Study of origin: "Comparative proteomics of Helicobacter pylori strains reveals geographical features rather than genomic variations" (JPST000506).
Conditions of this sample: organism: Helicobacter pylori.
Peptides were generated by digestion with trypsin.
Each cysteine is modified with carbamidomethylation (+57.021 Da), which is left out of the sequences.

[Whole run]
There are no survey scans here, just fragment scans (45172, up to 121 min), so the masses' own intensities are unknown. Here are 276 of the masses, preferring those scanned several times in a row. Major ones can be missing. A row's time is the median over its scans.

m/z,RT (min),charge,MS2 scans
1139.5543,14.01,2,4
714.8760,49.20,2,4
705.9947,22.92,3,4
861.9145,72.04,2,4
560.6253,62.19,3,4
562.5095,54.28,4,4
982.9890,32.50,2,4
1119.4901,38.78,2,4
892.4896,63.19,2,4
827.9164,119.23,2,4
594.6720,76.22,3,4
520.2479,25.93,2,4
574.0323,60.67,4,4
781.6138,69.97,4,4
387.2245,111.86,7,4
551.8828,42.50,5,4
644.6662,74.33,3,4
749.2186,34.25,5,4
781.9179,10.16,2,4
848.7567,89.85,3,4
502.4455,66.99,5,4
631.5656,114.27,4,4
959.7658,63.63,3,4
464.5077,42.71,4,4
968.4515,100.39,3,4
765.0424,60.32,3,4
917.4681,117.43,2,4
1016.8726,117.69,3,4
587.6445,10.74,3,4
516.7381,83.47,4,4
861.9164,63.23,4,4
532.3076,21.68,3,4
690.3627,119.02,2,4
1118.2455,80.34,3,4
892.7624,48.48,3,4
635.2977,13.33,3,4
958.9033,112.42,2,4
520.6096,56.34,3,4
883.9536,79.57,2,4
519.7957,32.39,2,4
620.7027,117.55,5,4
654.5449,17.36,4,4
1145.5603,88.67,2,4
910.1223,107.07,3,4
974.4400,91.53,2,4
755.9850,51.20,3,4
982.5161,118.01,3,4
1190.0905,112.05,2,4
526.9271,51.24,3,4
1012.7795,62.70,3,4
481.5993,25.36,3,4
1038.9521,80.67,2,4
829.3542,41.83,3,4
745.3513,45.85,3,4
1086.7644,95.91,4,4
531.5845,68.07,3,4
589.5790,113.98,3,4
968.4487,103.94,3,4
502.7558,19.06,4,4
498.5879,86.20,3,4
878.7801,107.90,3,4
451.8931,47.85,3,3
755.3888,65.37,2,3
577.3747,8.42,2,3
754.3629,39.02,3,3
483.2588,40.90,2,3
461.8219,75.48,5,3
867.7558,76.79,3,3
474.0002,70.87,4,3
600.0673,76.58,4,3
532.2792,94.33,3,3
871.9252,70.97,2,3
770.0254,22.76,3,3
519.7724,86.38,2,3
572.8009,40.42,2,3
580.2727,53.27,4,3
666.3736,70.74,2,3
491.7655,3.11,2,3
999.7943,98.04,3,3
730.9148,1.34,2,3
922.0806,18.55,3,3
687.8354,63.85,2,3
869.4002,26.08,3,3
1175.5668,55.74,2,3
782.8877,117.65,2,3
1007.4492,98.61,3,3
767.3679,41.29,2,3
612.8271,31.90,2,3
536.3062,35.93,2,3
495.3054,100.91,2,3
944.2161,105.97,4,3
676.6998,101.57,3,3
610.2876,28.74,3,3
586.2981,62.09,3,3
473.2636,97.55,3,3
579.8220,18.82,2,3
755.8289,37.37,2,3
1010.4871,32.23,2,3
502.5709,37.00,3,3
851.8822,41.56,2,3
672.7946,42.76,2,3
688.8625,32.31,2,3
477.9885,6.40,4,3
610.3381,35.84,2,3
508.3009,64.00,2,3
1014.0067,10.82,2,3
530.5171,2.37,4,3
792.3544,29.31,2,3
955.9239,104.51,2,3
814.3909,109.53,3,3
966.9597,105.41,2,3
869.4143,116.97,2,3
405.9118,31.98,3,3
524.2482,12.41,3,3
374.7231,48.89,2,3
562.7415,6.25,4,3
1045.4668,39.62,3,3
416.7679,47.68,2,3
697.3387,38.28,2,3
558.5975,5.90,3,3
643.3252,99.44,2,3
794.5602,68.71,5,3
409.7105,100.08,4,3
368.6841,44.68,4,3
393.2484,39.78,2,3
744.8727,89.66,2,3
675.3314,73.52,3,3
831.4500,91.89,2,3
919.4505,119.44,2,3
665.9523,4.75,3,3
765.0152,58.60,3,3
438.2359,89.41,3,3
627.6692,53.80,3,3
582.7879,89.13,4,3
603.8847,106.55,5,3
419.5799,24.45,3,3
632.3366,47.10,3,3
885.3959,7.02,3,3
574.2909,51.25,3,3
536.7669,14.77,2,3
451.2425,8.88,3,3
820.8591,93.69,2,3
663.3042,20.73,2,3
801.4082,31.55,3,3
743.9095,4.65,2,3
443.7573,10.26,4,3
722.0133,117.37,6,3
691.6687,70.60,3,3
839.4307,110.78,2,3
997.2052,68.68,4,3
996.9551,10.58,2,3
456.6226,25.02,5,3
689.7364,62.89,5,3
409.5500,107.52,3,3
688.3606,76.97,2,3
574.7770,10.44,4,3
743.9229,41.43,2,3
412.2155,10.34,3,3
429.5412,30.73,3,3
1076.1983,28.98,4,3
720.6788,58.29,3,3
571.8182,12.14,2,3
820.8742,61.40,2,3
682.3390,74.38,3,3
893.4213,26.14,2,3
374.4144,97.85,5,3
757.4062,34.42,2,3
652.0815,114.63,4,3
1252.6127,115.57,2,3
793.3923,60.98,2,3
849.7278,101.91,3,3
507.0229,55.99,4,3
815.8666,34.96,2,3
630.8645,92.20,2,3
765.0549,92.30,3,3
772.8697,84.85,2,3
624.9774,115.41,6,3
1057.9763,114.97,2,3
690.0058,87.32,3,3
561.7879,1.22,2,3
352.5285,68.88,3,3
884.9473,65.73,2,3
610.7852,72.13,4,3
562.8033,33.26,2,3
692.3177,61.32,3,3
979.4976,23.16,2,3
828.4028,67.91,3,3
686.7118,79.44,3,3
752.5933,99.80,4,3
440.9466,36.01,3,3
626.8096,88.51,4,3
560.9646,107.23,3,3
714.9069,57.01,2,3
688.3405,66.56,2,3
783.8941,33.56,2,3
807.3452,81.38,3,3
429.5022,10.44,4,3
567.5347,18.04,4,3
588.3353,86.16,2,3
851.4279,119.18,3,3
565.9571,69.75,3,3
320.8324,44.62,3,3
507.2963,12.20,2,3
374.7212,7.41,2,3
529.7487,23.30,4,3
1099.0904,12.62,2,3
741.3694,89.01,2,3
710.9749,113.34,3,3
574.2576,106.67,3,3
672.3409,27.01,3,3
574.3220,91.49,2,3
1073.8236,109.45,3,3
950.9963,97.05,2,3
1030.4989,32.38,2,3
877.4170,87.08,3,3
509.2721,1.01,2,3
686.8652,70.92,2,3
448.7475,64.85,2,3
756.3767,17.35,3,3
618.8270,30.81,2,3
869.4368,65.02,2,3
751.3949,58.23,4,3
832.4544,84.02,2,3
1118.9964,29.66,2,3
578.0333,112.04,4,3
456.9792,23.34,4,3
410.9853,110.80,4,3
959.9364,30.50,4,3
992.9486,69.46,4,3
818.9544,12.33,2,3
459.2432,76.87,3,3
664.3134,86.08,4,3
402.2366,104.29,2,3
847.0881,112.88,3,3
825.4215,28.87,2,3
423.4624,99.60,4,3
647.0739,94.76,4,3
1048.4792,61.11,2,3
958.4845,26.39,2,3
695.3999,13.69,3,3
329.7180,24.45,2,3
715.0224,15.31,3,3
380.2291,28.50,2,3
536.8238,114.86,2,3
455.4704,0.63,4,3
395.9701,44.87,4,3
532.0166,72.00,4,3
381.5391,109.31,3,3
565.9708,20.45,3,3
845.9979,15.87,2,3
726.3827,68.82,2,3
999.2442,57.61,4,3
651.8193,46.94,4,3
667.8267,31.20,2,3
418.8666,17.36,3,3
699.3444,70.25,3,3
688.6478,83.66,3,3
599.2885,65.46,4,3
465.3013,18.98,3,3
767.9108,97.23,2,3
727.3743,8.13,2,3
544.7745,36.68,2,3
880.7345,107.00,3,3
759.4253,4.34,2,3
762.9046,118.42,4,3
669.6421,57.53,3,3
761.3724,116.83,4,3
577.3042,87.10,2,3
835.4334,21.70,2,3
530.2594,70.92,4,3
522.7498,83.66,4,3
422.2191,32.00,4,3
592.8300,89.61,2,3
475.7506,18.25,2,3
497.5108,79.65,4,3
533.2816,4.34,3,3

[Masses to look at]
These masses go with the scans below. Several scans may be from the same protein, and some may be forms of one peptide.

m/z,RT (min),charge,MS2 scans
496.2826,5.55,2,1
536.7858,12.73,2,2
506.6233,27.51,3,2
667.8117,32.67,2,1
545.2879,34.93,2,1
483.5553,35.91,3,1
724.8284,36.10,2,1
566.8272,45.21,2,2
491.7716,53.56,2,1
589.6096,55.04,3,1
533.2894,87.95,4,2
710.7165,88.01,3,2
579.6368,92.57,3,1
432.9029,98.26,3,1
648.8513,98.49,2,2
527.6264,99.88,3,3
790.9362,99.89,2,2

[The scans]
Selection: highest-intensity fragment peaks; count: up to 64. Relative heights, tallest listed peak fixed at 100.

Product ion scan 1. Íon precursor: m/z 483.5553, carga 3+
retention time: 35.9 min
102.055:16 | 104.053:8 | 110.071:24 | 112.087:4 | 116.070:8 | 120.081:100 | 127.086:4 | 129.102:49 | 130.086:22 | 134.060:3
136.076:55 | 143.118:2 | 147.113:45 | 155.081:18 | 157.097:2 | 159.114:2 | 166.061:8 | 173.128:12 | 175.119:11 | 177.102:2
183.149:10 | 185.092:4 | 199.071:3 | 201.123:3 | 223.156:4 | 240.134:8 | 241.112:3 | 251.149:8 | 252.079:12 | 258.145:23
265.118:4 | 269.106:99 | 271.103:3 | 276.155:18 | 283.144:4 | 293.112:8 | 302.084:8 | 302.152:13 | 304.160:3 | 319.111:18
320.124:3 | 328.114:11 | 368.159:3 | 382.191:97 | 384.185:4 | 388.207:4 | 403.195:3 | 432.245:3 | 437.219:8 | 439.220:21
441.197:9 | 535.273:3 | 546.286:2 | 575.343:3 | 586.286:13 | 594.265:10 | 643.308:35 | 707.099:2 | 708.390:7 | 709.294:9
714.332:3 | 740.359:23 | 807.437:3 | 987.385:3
Ranking:
* MHIPDDPGFYEK (prob. 0.99)
Annotation:
120.081 F immonium
269.106 b(2)
382.191 b(3)
136.076 Y immonium
129.102 y(1)-H2O
147.113 y(1)
643.308 y(5)
110.071 H immonium
740.359 y(6)
258.145 y(2)-H2O
130.086 y(1)-NH3
439.220 y(3)
155.081 int PG
276.155 y(2)
102.055 E immonium
586.286 y(4)
302.152 int PGF
328.114 int PDD
594.265 b(5)
441.197 int IPDD
709.294 b(6)
104.053 M immonium
251.149 int HI
293.112 int YE
127.086 int PG-CO
223.156 int HI-CO
265.118 int YE-CO
241.112 a(2)
368.159 int GFY

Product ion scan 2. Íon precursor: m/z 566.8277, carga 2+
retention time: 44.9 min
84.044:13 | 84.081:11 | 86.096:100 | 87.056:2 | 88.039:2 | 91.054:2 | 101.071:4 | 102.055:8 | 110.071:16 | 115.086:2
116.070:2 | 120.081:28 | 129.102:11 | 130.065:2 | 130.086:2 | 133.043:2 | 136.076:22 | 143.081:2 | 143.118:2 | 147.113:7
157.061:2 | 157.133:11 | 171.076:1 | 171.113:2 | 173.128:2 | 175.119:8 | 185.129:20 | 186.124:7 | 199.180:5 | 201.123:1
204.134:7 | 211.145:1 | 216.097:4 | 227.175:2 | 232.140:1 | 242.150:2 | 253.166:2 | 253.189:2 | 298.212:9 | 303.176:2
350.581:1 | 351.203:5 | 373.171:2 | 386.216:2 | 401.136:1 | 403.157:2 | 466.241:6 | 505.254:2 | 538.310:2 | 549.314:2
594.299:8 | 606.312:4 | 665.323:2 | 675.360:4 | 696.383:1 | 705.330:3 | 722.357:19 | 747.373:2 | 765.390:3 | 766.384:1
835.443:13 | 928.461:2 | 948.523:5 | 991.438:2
Ranking:
* LALLQQYGAR (prob. 0.99)
Annotation:
86.096 L/I immonium
136.076 Y immonium
185.129 b(2)
722.357 y(6)
84.044 Q-NH3 immonium
835.443 y(7)
157.133 a(2)
298.212 b(3)
594.299 y(5)
175.119 y(1)
466.241 y(4)
199.180 int LL-CO
948.523 y(8)
101.071 Q immonium
705.330 y(6)-NH3
303.176 y(3)
227.175 int LL
242.150 int LQ

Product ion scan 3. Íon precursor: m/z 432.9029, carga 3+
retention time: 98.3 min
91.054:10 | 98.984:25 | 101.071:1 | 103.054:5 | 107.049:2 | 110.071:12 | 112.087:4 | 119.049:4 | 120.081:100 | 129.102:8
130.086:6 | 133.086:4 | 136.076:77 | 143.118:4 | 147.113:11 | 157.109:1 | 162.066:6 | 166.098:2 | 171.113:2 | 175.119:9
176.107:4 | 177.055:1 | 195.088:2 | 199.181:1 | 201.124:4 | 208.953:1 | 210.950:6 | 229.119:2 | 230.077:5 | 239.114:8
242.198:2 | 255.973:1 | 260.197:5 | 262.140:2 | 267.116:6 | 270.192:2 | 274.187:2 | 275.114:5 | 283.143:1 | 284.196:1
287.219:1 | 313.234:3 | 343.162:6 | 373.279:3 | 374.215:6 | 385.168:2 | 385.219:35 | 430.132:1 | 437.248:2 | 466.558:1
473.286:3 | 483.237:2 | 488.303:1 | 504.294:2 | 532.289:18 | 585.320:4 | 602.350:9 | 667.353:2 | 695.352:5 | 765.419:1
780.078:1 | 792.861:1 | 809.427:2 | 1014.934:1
Ranking:
* RIDFYNDLLK (prob. 0.99)
Annotation:
120.081 F immonium
136.076 Y immonium
385.219 b(3)
532.289 b(4)
147.113 y(1)
602.350 y(5)
129.102 y(1)-H2O
130.086 y(1)-NH3
343.162 int NDL
260.197 y(2)
695.352 b(5)
230.077 int ND
112.087 R-NH3 immonium
585.320 y(5)-NH3
201.124 int ID-CO
373.279 y(3)
270.192 b(2)
229.119 int ID
504.294 a(4)
242.198 a(2)
667.353 a(5)
488.303 y(4)
765.419 y(6)

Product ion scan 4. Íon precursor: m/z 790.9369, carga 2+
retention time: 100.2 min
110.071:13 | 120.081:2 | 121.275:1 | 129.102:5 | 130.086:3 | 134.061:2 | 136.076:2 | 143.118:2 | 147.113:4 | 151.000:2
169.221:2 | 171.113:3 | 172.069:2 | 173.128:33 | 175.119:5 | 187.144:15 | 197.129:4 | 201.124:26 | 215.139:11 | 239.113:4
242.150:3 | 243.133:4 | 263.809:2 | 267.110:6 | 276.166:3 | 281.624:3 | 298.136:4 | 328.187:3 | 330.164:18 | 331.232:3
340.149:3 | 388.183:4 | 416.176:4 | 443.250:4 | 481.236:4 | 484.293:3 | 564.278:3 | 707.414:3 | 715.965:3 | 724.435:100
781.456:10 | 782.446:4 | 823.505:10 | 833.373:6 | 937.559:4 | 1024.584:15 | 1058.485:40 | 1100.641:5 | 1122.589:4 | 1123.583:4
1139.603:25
Ranking:
* TIEHTANLLEQALK (prob. 0.90)
Annotation:
187.144 a(2)
110.071 H immonium
215.139 b(2)
129.102 y(1)-H2O
1100.641 y(10)
147.113 y(1)
481.236 b(4)
1123.583 b(10) 13C
1122.589 b(10)
197.129 b(2)-H2O
564.278 b(5)-H2O
331.232 y(3)
130.086 y(1)-NH3
Likely interfering peptide: SIEIDSNVPPEILR, 2+, precursor 791.43. Ions: y(1) 175.119, b(2) 201.124, b(3) 330.164, b(4) 443.250, y(6) 724.435, y(7) 823.505, y(9) 1024.584, y(10) 1139.603

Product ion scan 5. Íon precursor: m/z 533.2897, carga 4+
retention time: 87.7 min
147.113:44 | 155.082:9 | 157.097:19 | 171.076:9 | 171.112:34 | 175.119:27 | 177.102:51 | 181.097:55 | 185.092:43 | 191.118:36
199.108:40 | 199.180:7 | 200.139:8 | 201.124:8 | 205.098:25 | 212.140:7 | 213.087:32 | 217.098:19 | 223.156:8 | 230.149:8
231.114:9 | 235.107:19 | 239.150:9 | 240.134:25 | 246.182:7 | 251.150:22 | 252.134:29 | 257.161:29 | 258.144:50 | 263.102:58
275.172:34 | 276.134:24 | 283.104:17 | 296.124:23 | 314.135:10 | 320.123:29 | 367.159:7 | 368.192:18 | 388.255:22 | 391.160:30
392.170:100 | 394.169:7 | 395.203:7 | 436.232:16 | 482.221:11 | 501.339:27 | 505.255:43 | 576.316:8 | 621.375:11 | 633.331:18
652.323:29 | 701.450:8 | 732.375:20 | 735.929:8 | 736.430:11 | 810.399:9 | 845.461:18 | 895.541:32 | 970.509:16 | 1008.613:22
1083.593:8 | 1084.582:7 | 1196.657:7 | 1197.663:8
Ranking:
* AGFDPTAPDLHLGHTVLIQK (prob. 0.99)
Annotation:
258.144 y(2)-NH3
147.113 y(1)
275.172 y(2)
895.541 y(8)
391.160 b(4)
257.161 y(2)-H2O
320.123 int GFD
501.339 y(4)
276.134 b(3)
296.124 int DPT-H2O
1008.613 y(9)
388.255 y(3)
633.331 int PDLHLG
736.430 y(13) 2+ 13C
482.221 int PTAPD
621.375 y(11)-NH3 2+
314.135 int DPT
735.929 y(13) 2+
701.450 y(6)
576.316 int PDLHL
395.203 int GHTV

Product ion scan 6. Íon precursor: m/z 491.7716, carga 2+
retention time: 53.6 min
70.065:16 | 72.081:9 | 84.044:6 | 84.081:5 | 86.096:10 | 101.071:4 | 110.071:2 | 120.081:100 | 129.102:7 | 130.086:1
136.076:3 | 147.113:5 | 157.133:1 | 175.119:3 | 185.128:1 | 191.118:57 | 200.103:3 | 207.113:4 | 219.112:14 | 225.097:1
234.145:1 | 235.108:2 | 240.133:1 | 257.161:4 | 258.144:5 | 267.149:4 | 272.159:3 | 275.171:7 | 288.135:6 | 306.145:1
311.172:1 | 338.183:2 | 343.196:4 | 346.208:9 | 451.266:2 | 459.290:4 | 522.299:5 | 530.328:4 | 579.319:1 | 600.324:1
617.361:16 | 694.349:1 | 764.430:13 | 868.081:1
Ranking:
* AFFSALAQK (prob. 0.99)
Annotation:
120.081 F immonium
191.118 a(2)
617.361 y(6)
219.112 b(2)
764.430 y(7)
86.096 L/I immonium
346.208 y(3)
129.102 y(1)-H2O
275.171 y(2)
84.044 Q-NH3 immonium
288.135 int FSA-H2O
84.081 K-NH3 immonium
147.113 y(1)
258.144 y(2)-NH3
343.196 int SALA
530.328 y(5)
459.290 y(4)
257.161 y(2)-H2O
207.113 int FS-CO
101.071 Q immonium
272.159 int SAL
200.103 int AQ
235.108 int FS
338.183 a(3)
185.128 int AL
306.145 int FSA
130.086 y(1)-NH3
157.133 int AL-CO

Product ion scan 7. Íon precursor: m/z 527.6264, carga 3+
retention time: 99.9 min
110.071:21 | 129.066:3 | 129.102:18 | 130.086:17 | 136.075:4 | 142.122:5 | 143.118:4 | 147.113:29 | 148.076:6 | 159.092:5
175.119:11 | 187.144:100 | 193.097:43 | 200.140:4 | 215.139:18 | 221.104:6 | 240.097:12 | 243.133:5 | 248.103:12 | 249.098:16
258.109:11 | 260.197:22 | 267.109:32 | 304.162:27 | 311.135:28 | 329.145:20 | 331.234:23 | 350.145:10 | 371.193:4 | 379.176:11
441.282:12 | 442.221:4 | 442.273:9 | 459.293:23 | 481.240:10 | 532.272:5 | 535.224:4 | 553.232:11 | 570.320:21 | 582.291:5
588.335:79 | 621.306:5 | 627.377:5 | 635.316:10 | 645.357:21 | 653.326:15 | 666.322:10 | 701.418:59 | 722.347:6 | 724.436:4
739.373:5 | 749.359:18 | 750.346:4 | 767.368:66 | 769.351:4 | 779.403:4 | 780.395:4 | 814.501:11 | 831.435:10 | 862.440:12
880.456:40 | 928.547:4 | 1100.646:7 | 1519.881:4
The same neutral mass as scan 4, at another charge and at about the same time. Recurring here: that scan's b(2), b(4), y(1) and y(3).
Ranking:
* TIEHTANLLEQALK (prob. 0.99)
Annotation:
187.144 a(2)
588.335 y(5)
767.368 b(7)
701.418 y(6)
880.456 b(8)
267.109 int EH
147.113 y(1)
311.135 int EQA-H2O
331.234 y(3)
459.293 y(4)
260.197 y(2)
110.071 H immonium
570.320 y(5)-H2O
329.145 int EQA
215.139 b(2)
129.102 y(1)-H2O
749.359 b(7)-H2O
130.086 y(1)-NH3
249.098 int EH-H2O
653.326 b(6)
240.097 int EQ-H2O
441.282 y(4)-H2O
862.440 b(8)-H2O
814.501 y(7)
258.109 int EQ
481.240 b(4)
635.316 b(6)-H2O
582.291 b(5)
243.133 int IE
739.373 a(7)
371.193 int LEQ
928.547 y(8)
750.346 b(7)-NH3

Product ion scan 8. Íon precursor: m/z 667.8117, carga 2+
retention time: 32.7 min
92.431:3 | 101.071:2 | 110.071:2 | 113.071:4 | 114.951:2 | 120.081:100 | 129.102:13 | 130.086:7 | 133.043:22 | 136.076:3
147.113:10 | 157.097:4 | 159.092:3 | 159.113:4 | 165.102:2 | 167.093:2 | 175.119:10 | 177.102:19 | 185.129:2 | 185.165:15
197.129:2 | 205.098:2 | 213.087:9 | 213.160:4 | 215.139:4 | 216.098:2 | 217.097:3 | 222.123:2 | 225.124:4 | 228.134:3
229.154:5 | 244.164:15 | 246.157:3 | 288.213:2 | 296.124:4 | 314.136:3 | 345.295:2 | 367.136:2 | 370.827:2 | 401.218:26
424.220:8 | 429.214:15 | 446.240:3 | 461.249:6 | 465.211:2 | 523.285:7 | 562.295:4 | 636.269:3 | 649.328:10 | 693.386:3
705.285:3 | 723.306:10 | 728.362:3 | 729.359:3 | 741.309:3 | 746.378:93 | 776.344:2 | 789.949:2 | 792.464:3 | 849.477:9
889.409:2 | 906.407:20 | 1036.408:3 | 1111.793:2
Ranking:
* [-17.0265]-QIGFCPSTSQAR (prob. 0.99)
Annotation:
120.081 F immonium
746.378 y(7)
401.218 a(4)
133.043 C(cam) immonium
906.407 y(8)
177.102 int GF-CO
429.214 b(4)
175.119 y(1)
649.328 y(6)
461.249 y(4)
562.295 y(5)
225.124 b(2)
729.359 y(7)-NH3
728.362 y(7)-H2O
246.157 y(2)
205.098 int GF
101.071 Q immonium
216.098 int SQ
197.129 a(2)

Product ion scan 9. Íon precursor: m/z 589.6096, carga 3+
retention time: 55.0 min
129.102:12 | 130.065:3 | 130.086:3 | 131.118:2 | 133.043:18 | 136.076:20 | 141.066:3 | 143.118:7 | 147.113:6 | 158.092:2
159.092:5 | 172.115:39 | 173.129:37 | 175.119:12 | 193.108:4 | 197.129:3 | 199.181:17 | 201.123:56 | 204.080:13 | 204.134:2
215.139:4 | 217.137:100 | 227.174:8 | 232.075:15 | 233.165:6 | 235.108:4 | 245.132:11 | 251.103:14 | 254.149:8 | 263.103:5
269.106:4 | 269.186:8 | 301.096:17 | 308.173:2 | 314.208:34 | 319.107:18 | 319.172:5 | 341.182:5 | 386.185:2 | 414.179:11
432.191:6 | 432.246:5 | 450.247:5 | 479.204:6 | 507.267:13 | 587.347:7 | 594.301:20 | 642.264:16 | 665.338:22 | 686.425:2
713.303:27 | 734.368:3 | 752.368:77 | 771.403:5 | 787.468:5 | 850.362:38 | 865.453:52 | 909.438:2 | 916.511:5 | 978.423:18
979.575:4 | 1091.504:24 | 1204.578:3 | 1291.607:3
Ranking:
* MICASILQHAYCGSR (prob. 0.99)
Annotation:
217.137 a(2)
850.362 y(7)
713.303 y(6)
1091.504 y(9)
136.076 Y immonium
319.107 int CAS
978.423 y(8)
133.043 C(cam) immonium
301.096 int CAS-H2O
642.264 y(5)
175.119 y(1)
245.132 b(2)
432.191 int ICAS
479.204 y(4)
319.172 y(3)
1291.607 y(11)
1204.578 y(10)
158.092 y(1)-NH3
Likely interfering peptide: SLIISASGGAFR, 2+, precursor 589.83. Ions: b(2) 201.123, b(3) 314.208, y(4) 450.247, y(5) 507.267, y(6) 594.301, y(7) 665.338, y(8) 752.368, y(9) 865.453

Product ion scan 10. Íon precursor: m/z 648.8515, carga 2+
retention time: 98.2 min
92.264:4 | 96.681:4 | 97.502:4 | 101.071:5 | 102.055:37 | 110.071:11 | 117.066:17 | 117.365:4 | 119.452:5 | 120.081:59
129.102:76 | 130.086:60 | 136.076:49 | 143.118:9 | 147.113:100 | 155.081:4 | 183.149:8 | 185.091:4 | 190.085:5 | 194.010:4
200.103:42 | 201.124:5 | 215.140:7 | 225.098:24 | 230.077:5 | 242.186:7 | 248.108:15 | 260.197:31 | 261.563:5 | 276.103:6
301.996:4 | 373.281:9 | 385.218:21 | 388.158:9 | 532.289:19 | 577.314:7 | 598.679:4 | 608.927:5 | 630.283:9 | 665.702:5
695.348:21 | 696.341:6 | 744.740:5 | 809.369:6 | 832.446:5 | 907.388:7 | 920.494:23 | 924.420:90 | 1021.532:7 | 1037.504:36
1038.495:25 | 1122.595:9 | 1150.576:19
Same neutral mass as scan 3, in a different charge state and at about the same time. Recurring here: that scan's b(3), b(4), b(5), y(1), y(2) and y(3).
Ranking:
* RIDFYNDLLK (prob. 0.99)
Annotation:
147.113 y(1)
924.420 b(7)
129.102 y(1)-H2O
130.086 y(1)-NH3
120.081 F immonium
136.076 Y immonium
1037.504 b(8)
260.197 y(2)
385.218 b(3)
695.348 b(5)
532.289 b(4)
373.281 y(3)
907.388 b(7)-NH3
242.186 y(2)-H2O
230.077 int ND

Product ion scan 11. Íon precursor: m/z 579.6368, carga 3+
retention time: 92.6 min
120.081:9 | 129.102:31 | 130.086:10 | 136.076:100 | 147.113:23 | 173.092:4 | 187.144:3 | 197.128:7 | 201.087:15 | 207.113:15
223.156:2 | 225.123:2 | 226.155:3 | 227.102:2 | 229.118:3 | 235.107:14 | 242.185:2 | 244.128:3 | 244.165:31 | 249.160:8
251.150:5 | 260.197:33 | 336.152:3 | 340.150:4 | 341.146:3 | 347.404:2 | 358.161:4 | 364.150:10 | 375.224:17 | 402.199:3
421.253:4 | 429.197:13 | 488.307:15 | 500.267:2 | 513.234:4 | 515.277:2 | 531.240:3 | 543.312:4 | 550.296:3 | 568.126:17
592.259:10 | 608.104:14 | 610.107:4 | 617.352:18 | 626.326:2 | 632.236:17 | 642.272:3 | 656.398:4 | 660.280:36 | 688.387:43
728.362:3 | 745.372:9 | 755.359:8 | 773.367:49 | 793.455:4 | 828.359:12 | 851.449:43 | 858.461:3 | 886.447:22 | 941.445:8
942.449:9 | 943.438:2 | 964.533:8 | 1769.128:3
Ranking:
* ASDKEEILYAEIDLK (prob. 0.99)
Annotation:
136.076 Y immonium
773.367 b(7)
688.387 y(6)
851.449 y(7)
660.280 b(6)
260.197 y(2)
129.102 y(1)-H2O
147.113 y(1)
886.447 b(8)
617.352 y(5)
375.224 y(3)
201.087 int AE
488.307 y(4)
207.113 int YA-CO
235.107 int YA
429.197 int AEID
130.086 y(1)-NH3
364.150 int YAE
745.372 a(7)
755.359 b(7)-H2O
964.533 y(8)
340.150 int EID-H2O
513.234 b(5)-H2O
173.092 int AE-CO
358.161 int EID
858.461 a(8)
402.199 b(4)
642.272 b(6)-H2O
531.240 b(5)
244.128 int DK
229.118 int ID
242.185 y(2)-H2O

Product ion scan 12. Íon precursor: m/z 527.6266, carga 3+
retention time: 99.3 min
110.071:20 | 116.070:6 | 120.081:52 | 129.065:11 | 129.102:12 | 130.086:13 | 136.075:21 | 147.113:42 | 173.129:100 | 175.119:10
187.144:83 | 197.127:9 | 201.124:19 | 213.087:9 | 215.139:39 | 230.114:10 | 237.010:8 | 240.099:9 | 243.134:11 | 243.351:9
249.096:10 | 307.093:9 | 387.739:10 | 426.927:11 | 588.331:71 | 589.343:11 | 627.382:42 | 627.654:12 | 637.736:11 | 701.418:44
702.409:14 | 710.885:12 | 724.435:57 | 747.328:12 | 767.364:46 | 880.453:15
Same precursor as scan 7. The peaks in common include that scan's b(2), b(7), b(8), y(1), y(5) and y(6).
Ranking:
* TIEHTANLLEQALK (prob. 0.90)
Annotation:
187.144 a(2)
588.331 y(5)
767.364 b(7)
701.418 y(6)
147.113 y(1)
215.139 b(2)
110.071 H immonium
880.453 b(8)
130.086 y(1)-NH3
129.102 y(1)-H2O
243.134 int IE
197.127 b(2)-H2O

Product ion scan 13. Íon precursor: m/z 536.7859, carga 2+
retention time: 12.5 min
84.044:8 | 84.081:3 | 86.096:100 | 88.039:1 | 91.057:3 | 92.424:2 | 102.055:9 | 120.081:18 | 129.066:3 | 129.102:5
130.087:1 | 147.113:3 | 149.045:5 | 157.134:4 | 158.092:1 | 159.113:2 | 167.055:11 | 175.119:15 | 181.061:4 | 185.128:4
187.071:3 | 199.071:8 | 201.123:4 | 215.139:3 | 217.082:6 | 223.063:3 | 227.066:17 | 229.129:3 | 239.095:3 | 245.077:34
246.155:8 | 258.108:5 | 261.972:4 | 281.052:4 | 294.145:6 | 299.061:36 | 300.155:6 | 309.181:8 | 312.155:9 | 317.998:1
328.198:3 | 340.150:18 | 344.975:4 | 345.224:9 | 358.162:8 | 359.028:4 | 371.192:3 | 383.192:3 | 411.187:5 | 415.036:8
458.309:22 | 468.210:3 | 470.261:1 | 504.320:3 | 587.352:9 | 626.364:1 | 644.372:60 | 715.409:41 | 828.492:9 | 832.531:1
Ranking:
* EDLAGEIVAR (prob. 0.99)
Annotation:
86.096 L/I immonium
644.372 y(6)
715.409 y(7)
245.077 b(2)
458.309 y(4)
340.150 b(3)-H2O
227.066 b(2)-H2O
175.119 y(1)
345.224 y(3)
587.352 y(5)
102.055 a(1)
828.492 y(8)
246.155 y(2)
358.162 b(3)
84.044 E-H2O immonium
300.155 int DLA
217.082 a(2)
411.187 b(4)-H2O
258.108 int AGE
157.134 int LA-CO
185.128 int LA
229.129 y(2)-NH3
371.192 int LAGE
328.198 y(3)-NH3
468.210 b(5)-H2O
129.066 int AG
187.071 int GE
626.364 y(6)-H2O
88.039 D immonium
158.092 y(1)-NH3

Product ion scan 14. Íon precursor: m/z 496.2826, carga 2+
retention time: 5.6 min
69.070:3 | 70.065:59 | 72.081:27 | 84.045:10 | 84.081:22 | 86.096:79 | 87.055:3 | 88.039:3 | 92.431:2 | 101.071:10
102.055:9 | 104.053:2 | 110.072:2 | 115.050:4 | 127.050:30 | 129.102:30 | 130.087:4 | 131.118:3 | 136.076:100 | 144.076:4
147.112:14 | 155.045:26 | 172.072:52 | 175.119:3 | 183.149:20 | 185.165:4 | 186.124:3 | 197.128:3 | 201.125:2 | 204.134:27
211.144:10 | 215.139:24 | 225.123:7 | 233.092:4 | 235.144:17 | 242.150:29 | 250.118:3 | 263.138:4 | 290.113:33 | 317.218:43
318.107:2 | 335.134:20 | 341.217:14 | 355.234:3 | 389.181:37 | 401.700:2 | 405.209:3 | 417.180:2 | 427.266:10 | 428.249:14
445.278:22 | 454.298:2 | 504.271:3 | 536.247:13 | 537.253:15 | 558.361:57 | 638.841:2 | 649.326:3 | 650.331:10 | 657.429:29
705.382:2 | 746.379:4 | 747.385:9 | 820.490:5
Ranking:
* GNYVIQLGK (prob. 0.99)
Annotation:
136.076 Y immonium
86.096 L/I immonium
558.361 y(5)
172.072 b(2)
317.218 y(3)
129.102 y(1)-H2O
242.150 int IQ
657.429 y(6)
204.134 y(2)
72.081 V immonium
155.045 b(2)-NH3
445.278 y(4)
84.081 K-NH3 immonium
335.134 b(3)
235.144 int YV-CO
428.249 y(4)-NH3
341.217 int VIQ
147.112 y(1)
84.045 Q-NH3 immonium
427.266 y(4)-H2O
101.071 Q immonium
820.490 y(7)
130.087 y(1)-NH3
144.076 a(2)
263.138 int YV
87.055 N immonium
355.234 int IQL
186.124 y(2)-H2O
318.107 b(3)-NH3
417.180 b(4)-NH3

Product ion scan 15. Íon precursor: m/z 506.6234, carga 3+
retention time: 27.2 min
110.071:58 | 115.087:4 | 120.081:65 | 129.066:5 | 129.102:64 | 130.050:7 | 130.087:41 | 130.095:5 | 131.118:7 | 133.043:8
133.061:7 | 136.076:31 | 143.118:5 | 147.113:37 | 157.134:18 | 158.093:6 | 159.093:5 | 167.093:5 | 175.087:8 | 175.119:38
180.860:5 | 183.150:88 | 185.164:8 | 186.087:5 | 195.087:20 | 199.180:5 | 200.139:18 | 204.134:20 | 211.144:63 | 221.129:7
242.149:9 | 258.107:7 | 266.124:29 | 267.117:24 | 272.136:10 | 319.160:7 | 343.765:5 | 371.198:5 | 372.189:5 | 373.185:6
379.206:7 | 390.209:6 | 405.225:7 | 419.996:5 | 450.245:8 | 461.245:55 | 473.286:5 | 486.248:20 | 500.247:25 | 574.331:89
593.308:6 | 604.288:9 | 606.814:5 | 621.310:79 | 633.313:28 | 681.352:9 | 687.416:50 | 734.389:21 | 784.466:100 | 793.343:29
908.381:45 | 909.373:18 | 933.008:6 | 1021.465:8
Ranking:
* GHAIANGLPLIATNR (prob. 0.99)
Annotation:
784.466 y(7)
574.331 y(5)
183.150 int LP-CO
621.310 b(7)
211.144 int LP
110.071 H immonium
461.245 y(4)
687.416 y(6)
175.119 y(1)
266.124 b(3)
734.389 b(8)
195.087 b(2)
272.136 y(2)-NH3
604.288 b(7)-NH3
450.245 b(5)
379.206 b(4)
373.185 y(3)-NH3
390.209 y(3)
158.093 y(1)-NH3
167.093 a(2)
186.087 int AN

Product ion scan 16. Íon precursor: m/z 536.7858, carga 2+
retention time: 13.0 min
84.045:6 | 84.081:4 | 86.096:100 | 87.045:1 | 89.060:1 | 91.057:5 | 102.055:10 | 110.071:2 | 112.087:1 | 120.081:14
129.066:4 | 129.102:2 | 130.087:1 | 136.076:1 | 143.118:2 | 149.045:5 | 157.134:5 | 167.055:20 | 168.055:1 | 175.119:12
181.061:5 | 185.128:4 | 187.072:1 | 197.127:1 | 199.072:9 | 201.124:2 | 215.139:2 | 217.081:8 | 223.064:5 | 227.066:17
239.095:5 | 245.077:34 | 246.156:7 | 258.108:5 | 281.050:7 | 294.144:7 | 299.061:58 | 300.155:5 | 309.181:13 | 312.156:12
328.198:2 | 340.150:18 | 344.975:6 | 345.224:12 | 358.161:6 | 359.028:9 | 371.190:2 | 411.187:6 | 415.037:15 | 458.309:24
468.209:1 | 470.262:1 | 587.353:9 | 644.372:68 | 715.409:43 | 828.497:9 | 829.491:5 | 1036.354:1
The same precursor as scan 13. Recurring here: scan 13's y(1), y(2), y(3), y(4), y(5), y(6), y(7) and y(8).
Ranking:
* EDLAGEIVAR (prob. 0.99)
Annotation:
86.096 L/I immonium
644.372 y(6)
715.409 y(7)
245.077 b(2)
458.309 y(4)
340.150 b(3)-H2O
227.066 b(2)-H2O
175.119 y(1)
345.224 y(3)
102.055 a(1)
587.353 y(5)
828.497 y(8)
217.081 a(2)
246.156 y(2)
411.187 b(4)-H2O
358.161 b(3)
84.045 E-H2O immonium
300.155 int DLA
258.108 int AGE
157.134 int LA-CO
129.066 int AG
185.128 int LA
328.198 y(3)-NH3
371.190 int LAGE
468.209 b(5)-H2O
187.072 int GE
112.087 R-NH3 immonium

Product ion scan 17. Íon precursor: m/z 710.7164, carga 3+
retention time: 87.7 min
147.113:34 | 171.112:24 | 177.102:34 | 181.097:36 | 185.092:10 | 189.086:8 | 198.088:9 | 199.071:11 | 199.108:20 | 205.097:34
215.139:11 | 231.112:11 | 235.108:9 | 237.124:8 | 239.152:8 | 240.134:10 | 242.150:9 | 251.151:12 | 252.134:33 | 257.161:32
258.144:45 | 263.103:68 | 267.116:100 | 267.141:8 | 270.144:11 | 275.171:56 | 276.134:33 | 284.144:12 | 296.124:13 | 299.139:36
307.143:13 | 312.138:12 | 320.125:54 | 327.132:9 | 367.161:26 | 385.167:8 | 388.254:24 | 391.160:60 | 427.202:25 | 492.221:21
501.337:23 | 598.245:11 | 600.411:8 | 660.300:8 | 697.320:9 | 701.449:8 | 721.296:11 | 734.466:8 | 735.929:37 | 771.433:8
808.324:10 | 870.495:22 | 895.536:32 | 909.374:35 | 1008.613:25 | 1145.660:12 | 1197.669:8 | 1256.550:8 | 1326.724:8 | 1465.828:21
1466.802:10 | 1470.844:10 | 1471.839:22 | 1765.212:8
The same neutral mass as scan 5, in a different charge state and at about the same time. The peaks in common include scan 5's y(1), y(2), y(3), y(4), y(6), y(8), y(9) and y(13) 2+.
Ranking:
* AGFDPTAPDLHLGHTVLIQK (prob. 0.99)
Annotation:
391.160 b(4)
275.171 y(2)
320.125 int GFD
258.144 y(2)-NH3
735.929 y(13) 2+
147.113 y(1)
276.134 b(3)
252.134 int PTA-H2O
257.161 y(2)-H2O
895.536 y(8)
1008.613 y(9)
388.254 y(3)
501.337 y(4)
870.495 y(16) 2+
1145.660 y(10)
270.144 int PTA
1470.844 y(13)
701.449 y(6)
600.411 y(5)
771.433 y(14) 2+
660.300 b(7)

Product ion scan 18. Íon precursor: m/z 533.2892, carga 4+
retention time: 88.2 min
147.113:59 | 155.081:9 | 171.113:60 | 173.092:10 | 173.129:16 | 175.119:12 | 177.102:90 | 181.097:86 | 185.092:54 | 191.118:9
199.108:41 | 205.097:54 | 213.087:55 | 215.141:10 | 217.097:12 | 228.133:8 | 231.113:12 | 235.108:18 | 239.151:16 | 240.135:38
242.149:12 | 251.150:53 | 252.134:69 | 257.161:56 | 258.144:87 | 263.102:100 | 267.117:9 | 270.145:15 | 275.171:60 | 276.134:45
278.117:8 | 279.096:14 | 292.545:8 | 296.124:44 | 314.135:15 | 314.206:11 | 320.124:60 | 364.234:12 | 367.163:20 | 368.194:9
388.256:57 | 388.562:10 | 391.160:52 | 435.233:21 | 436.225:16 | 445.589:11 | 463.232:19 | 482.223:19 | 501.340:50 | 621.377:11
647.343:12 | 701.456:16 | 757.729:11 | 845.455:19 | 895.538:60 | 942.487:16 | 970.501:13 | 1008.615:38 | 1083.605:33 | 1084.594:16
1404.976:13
The same neutral mass as scan 17, at another charge and at about the same time. The peaks in common include scan 17's b(4), y(1), y(2), y(3), y(4), y(6), y(8) and y(9).
Ranking:
* AGFDPTAPDLHLGHTVLIQK (prob. 0.90)
Annotation:
258.144 y(2)-NH3
252.134 int PTA-H2O
320.124 int GFD
275.171 y(2)
895.538 y(8)
147.113 y(1)
388.256 y(3)
257.161 y(2)-H2O
391.160 b(4)
501.340 y(4)
276.134 b(3)
296.124 int DPT-H2O
1008.615 y(9)
463.232 int PDLH
482.223 int PTAPD
701.456 y(6)
270.145 int PTA
314.135 int DPT
364.234 int LHL
621.377 y(11)-NH3 2+
314.206 int TVL

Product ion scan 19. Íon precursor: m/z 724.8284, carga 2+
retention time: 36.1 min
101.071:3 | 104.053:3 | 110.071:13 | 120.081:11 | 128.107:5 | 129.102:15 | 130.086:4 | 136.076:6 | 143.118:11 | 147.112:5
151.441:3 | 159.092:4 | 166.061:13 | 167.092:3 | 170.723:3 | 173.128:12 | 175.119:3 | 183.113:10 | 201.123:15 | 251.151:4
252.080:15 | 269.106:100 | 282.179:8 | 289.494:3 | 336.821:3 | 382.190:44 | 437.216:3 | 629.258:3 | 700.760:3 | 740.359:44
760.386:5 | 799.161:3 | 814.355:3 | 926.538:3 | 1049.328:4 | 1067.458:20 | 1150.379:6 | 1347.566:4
Same neutral mass as scan 1, at another charge and at about the same time. Shared peaks include scan 1's b(2), b(3), y(1) and y(6).
Ranking:
* MHIPDDPGFYEK (prob. 0.90)
Annotation:
269.106 b(2)
740.359 y(6)
382.190 b(3)
1067.458 y(9)
129.102 y(1)-H2O
110.071 H immonium
120.081 F immonium
136.076 Y immonium
147.112 y(1)
251.151 int HI
130.086 y(1)-NH3
629.258 int PDDPGF
104.053 M immonium

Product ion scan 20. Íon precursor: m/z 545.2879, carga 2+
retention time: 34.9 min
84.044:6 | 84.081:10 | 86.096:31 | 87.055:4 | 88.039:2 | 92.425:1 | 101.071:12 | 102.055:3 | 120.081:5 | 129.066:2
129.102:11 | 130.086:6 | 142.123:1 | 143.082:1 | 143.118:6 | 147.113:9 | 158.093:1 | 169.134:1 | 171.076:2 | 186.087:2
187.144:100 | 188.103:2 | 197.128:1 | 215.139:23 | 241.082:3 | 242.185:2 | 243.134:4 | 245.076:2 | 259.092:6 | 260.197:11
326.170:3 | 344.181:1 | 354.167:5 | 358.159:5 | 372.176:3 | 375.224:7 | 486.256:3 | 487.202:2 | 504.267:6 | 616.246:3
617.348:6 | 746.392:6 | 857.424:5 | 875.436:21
Ranking:
* TLEEIEDLK (prob. 0.99)
Annotation:
187.144 a(2)
86.096 L/I immonium
215.139 b(2)
875.436 y(7)
260.197 y(2)
129.102 y(1)-H2O
84.081 K-NH3 immonium
147.113 y(1)
375.224 y(3)
130.086 y(1)-NH3
746.392 y(6)
84.044 E-H2O immonium
504.267 y(4)
259.092 int EE
617.348 y(5)
857.424 y(7)-H2O
358.159 int IED
354.167 int LEE-H2O
243.134 int LE
102.055 E immonium
326.170 b(3)-H2O
372.176 int LEE
486.256 y(4)-H2O
241.082 int EE-H2O
487.202 int EIED
245.076 int ED
242.185 y(2)-H2O
88.039 D immonium
197.128 b(2)-H2O
344.181 b(3)

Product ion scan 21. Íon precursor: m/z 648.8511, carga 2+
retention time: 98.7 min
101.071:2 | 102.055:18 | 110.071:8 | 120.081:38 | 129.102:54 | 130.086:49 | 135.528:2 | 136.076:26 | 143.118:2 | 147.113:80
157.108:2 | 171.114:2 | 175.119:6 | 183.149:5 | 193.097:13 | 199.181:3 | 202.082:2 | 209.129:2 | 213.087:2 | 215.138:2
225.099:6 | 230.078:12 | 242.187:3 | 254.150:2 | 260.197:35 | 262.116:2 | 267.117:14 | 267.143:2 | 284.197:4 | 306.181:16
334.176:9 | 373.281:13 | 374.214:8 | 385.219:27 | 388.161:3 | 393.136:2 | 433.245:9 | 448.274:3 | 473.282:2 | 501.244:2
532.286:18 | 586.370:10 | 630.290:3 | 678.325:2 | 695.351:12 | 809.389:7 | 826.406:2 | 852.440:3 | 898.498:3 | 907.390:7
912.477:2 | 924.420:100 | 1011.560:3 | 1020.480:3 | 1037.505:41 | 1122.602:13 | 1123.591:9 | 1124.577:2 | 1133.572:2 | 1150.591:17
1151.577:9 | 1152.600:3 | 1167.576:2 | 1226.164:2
The same neutral mass as scan 3, in a different charge state and at about the same time. The peaks in common include that scan's b(3), b(4), b(5), y(1), y(2) and y(3).
Ranking:
* RIDFYNDLLK (prob. 0.99)
Annotation:
924.420 b(7)
147.113 y(1)
129.102 y(1)-H2O
130.086 y(1)-NH3
1037.505 b(8)
120.081 F immonium
260.197 y(2)
385.219 b(3)
136.076 Y immonium
532.286 b(4)
1150.591 b(9)
373.281 y(3)
695.351 b(5)
230.078 int ND
809.389 b(6)
907.390 b(7)-NH3
242.187 y(2)-H2O
1020.480 b(8)-NH3
912.477 y(7)
678.325 b(5)-NH3
202.082 int ND-CO
Likely interfering peptide: SHYIELTEENFESTIK, 3+, precursor 647.31. Ions: b(2) 225.099, b(3) 388.161, y(4) 448.274, b(4) 501.244, b(5) 630.290

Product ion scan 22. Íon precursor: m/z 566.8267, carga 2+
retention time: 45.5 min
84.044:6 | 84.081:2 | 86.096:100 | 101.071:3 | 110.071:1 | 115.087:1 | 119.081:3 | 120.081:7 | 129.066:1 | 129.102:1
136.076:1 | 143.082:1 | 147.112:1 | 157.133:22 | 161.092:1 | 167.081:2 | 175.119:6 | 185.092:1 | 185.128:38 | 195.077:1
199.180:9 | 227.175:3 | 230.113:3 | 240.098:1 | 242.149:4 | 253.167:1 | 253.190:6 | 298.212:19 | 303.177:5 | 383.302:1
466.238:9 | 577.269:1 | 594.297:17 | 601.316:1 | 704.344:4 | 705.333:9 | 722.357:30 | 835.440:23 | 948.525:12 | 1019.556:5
Same precursor as scan 2. Shared peaks include that scan's b(3), y(1), y(3), y(4), y(5), y(6), y(7) and y(8).
Ranking:
* LALLQQYGAR (prob. 0.99)
Annotation:
86.096 L/I immonium
185.128 b(2)
722.357 y(6)
835.440 y(7)
157.133 a(2)
298.212 b(3)
594.297 y(5)
948.525 y(8)
199.180 int LL-CO
466.238 y(4)
705.333 y(6)-NH3
175.119 y(1)
84.044 Q-NH3 immonium
303.177 y(3)
1019.556 y(9)
242.149 int LQ
101.071 Q immonium
227.175 int LL
136.076 Y immonium
577.269 y(5)-NH3
129.066 int GA

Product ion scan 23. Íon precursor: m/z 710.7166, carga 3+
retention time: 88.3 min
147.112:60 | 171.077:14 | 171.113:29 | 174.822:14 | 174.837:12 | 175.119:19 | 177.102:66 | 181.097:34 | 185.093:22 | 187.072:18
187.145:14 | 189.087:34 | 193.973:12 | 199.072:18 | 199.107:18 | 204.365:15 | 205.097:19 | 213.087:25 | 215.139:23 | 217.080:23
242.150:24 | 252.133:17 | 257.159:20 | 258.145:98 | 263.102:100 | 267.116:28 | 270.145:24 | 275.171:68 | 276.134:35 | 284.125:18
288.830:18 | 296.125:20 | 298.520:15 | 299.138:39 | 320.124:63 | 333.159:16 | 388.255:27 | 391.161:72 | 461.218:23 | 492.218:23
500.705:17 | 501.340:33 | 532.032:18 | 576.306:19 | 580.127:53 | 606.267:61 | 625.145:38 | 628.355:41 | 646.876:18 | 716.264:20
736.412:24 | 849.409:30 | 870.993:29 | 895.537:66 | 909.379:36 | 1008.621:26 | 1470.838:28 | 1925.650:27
Same neutral mass as scan 18, in a different charge state and at about the same time. Shared peaks include scan 18's b(3), b(4), y(1), y(2), y(3), y(4), y(8) and y(9).
Ranking:
* AGFDPTAPDLHLGHTVLIQK (prob. 0.90)
Annotation:
258.145 y(2)-NH3
391.161 b(4)
275.171 y(2)
895.537 y(8)
320.124 int GFD
147.112 y(1)
276.134 b(3)
501.340 y(4)
1470.838 y(13)
388.255 y(3)
1008.621 y(9)
270.145 int PTA
257.159 y(2)-H2O
284.125 int APD
252.133 int PTA-H2O

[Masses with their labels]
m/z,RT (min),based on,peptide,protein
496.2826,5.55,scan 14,GNYVIQLGK,tyrS
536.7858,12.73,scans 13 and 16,EDLAGEIVAR,a variant or close relative of tyrS
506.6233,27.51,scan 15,GHAIANGLPLIATNR,Carbon-nitrogen hydrolase (A0A1A9H856)
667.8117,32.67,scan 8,[-17.0265]-QIGFCPSTSQAR,tyrS
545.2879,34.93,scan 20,TLEEIEDLK,tyrS
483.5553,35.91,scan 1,MHIPDDPGFYEK,Carbon-nitrogen hydrolase (A0A1A9H856)
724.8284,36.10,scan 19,MHIPDDPGFYEK,Carbon-nitrogen hydrolase (A0A1A9H856)
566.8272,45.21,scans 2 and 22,LALLQQYGAR,tyrS
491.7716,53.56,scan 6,AFFSALAQK,Carbon-nitrogen hydrolase (A0A1A9H856)
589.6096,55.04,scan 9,MICASILQHAYCGSR,Carbon-nitrogen hydrolase (A0A1A9H856)
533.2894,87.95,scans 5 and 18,AGFDPTAPDLHLGHTVLIQK,tyrS
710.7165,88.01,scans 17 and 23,AGFDPTAPDLHLGHTVLIQK,tyrS
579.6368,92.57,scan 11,ASDKEEILYAEIDLK,a variant or close relative of Carbon-nitrogen hydrolase (A0A1A9H856)
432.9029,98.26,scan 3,RIDFYNDLLK,Carbon-nitrogen hydrolase (A0A1A9H856)
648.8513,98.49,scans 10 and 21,RIDFYNDLLK,Carbon-nitrogen hydrolase (A0A1A9H856)
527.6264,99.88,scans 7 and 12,TIEHTANLLEQALK,Carbon-nitrogen hydrolase (A0A1A9H856)
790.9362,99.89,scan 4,TIEHTANLLEQALK,Carbon-nitrogen hydrolase (A0A1A9H856)

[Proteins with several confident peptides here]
- Scans 1, 3, 4, 6, 7, 9, 10, 11, 12, 15, 19 and 21: 7 peptides of Carbon-nitrogen hydrolase (AA973_02890, A0A1A9H856) or of its close relatives.
- Scans 2, 5, 8, 13, 14, 16, 17, 18, 20, 22 and 23: 6 peptides of Tyrosine--tRNA ligase (tyrS, Q9ZL69) or of its close relatives.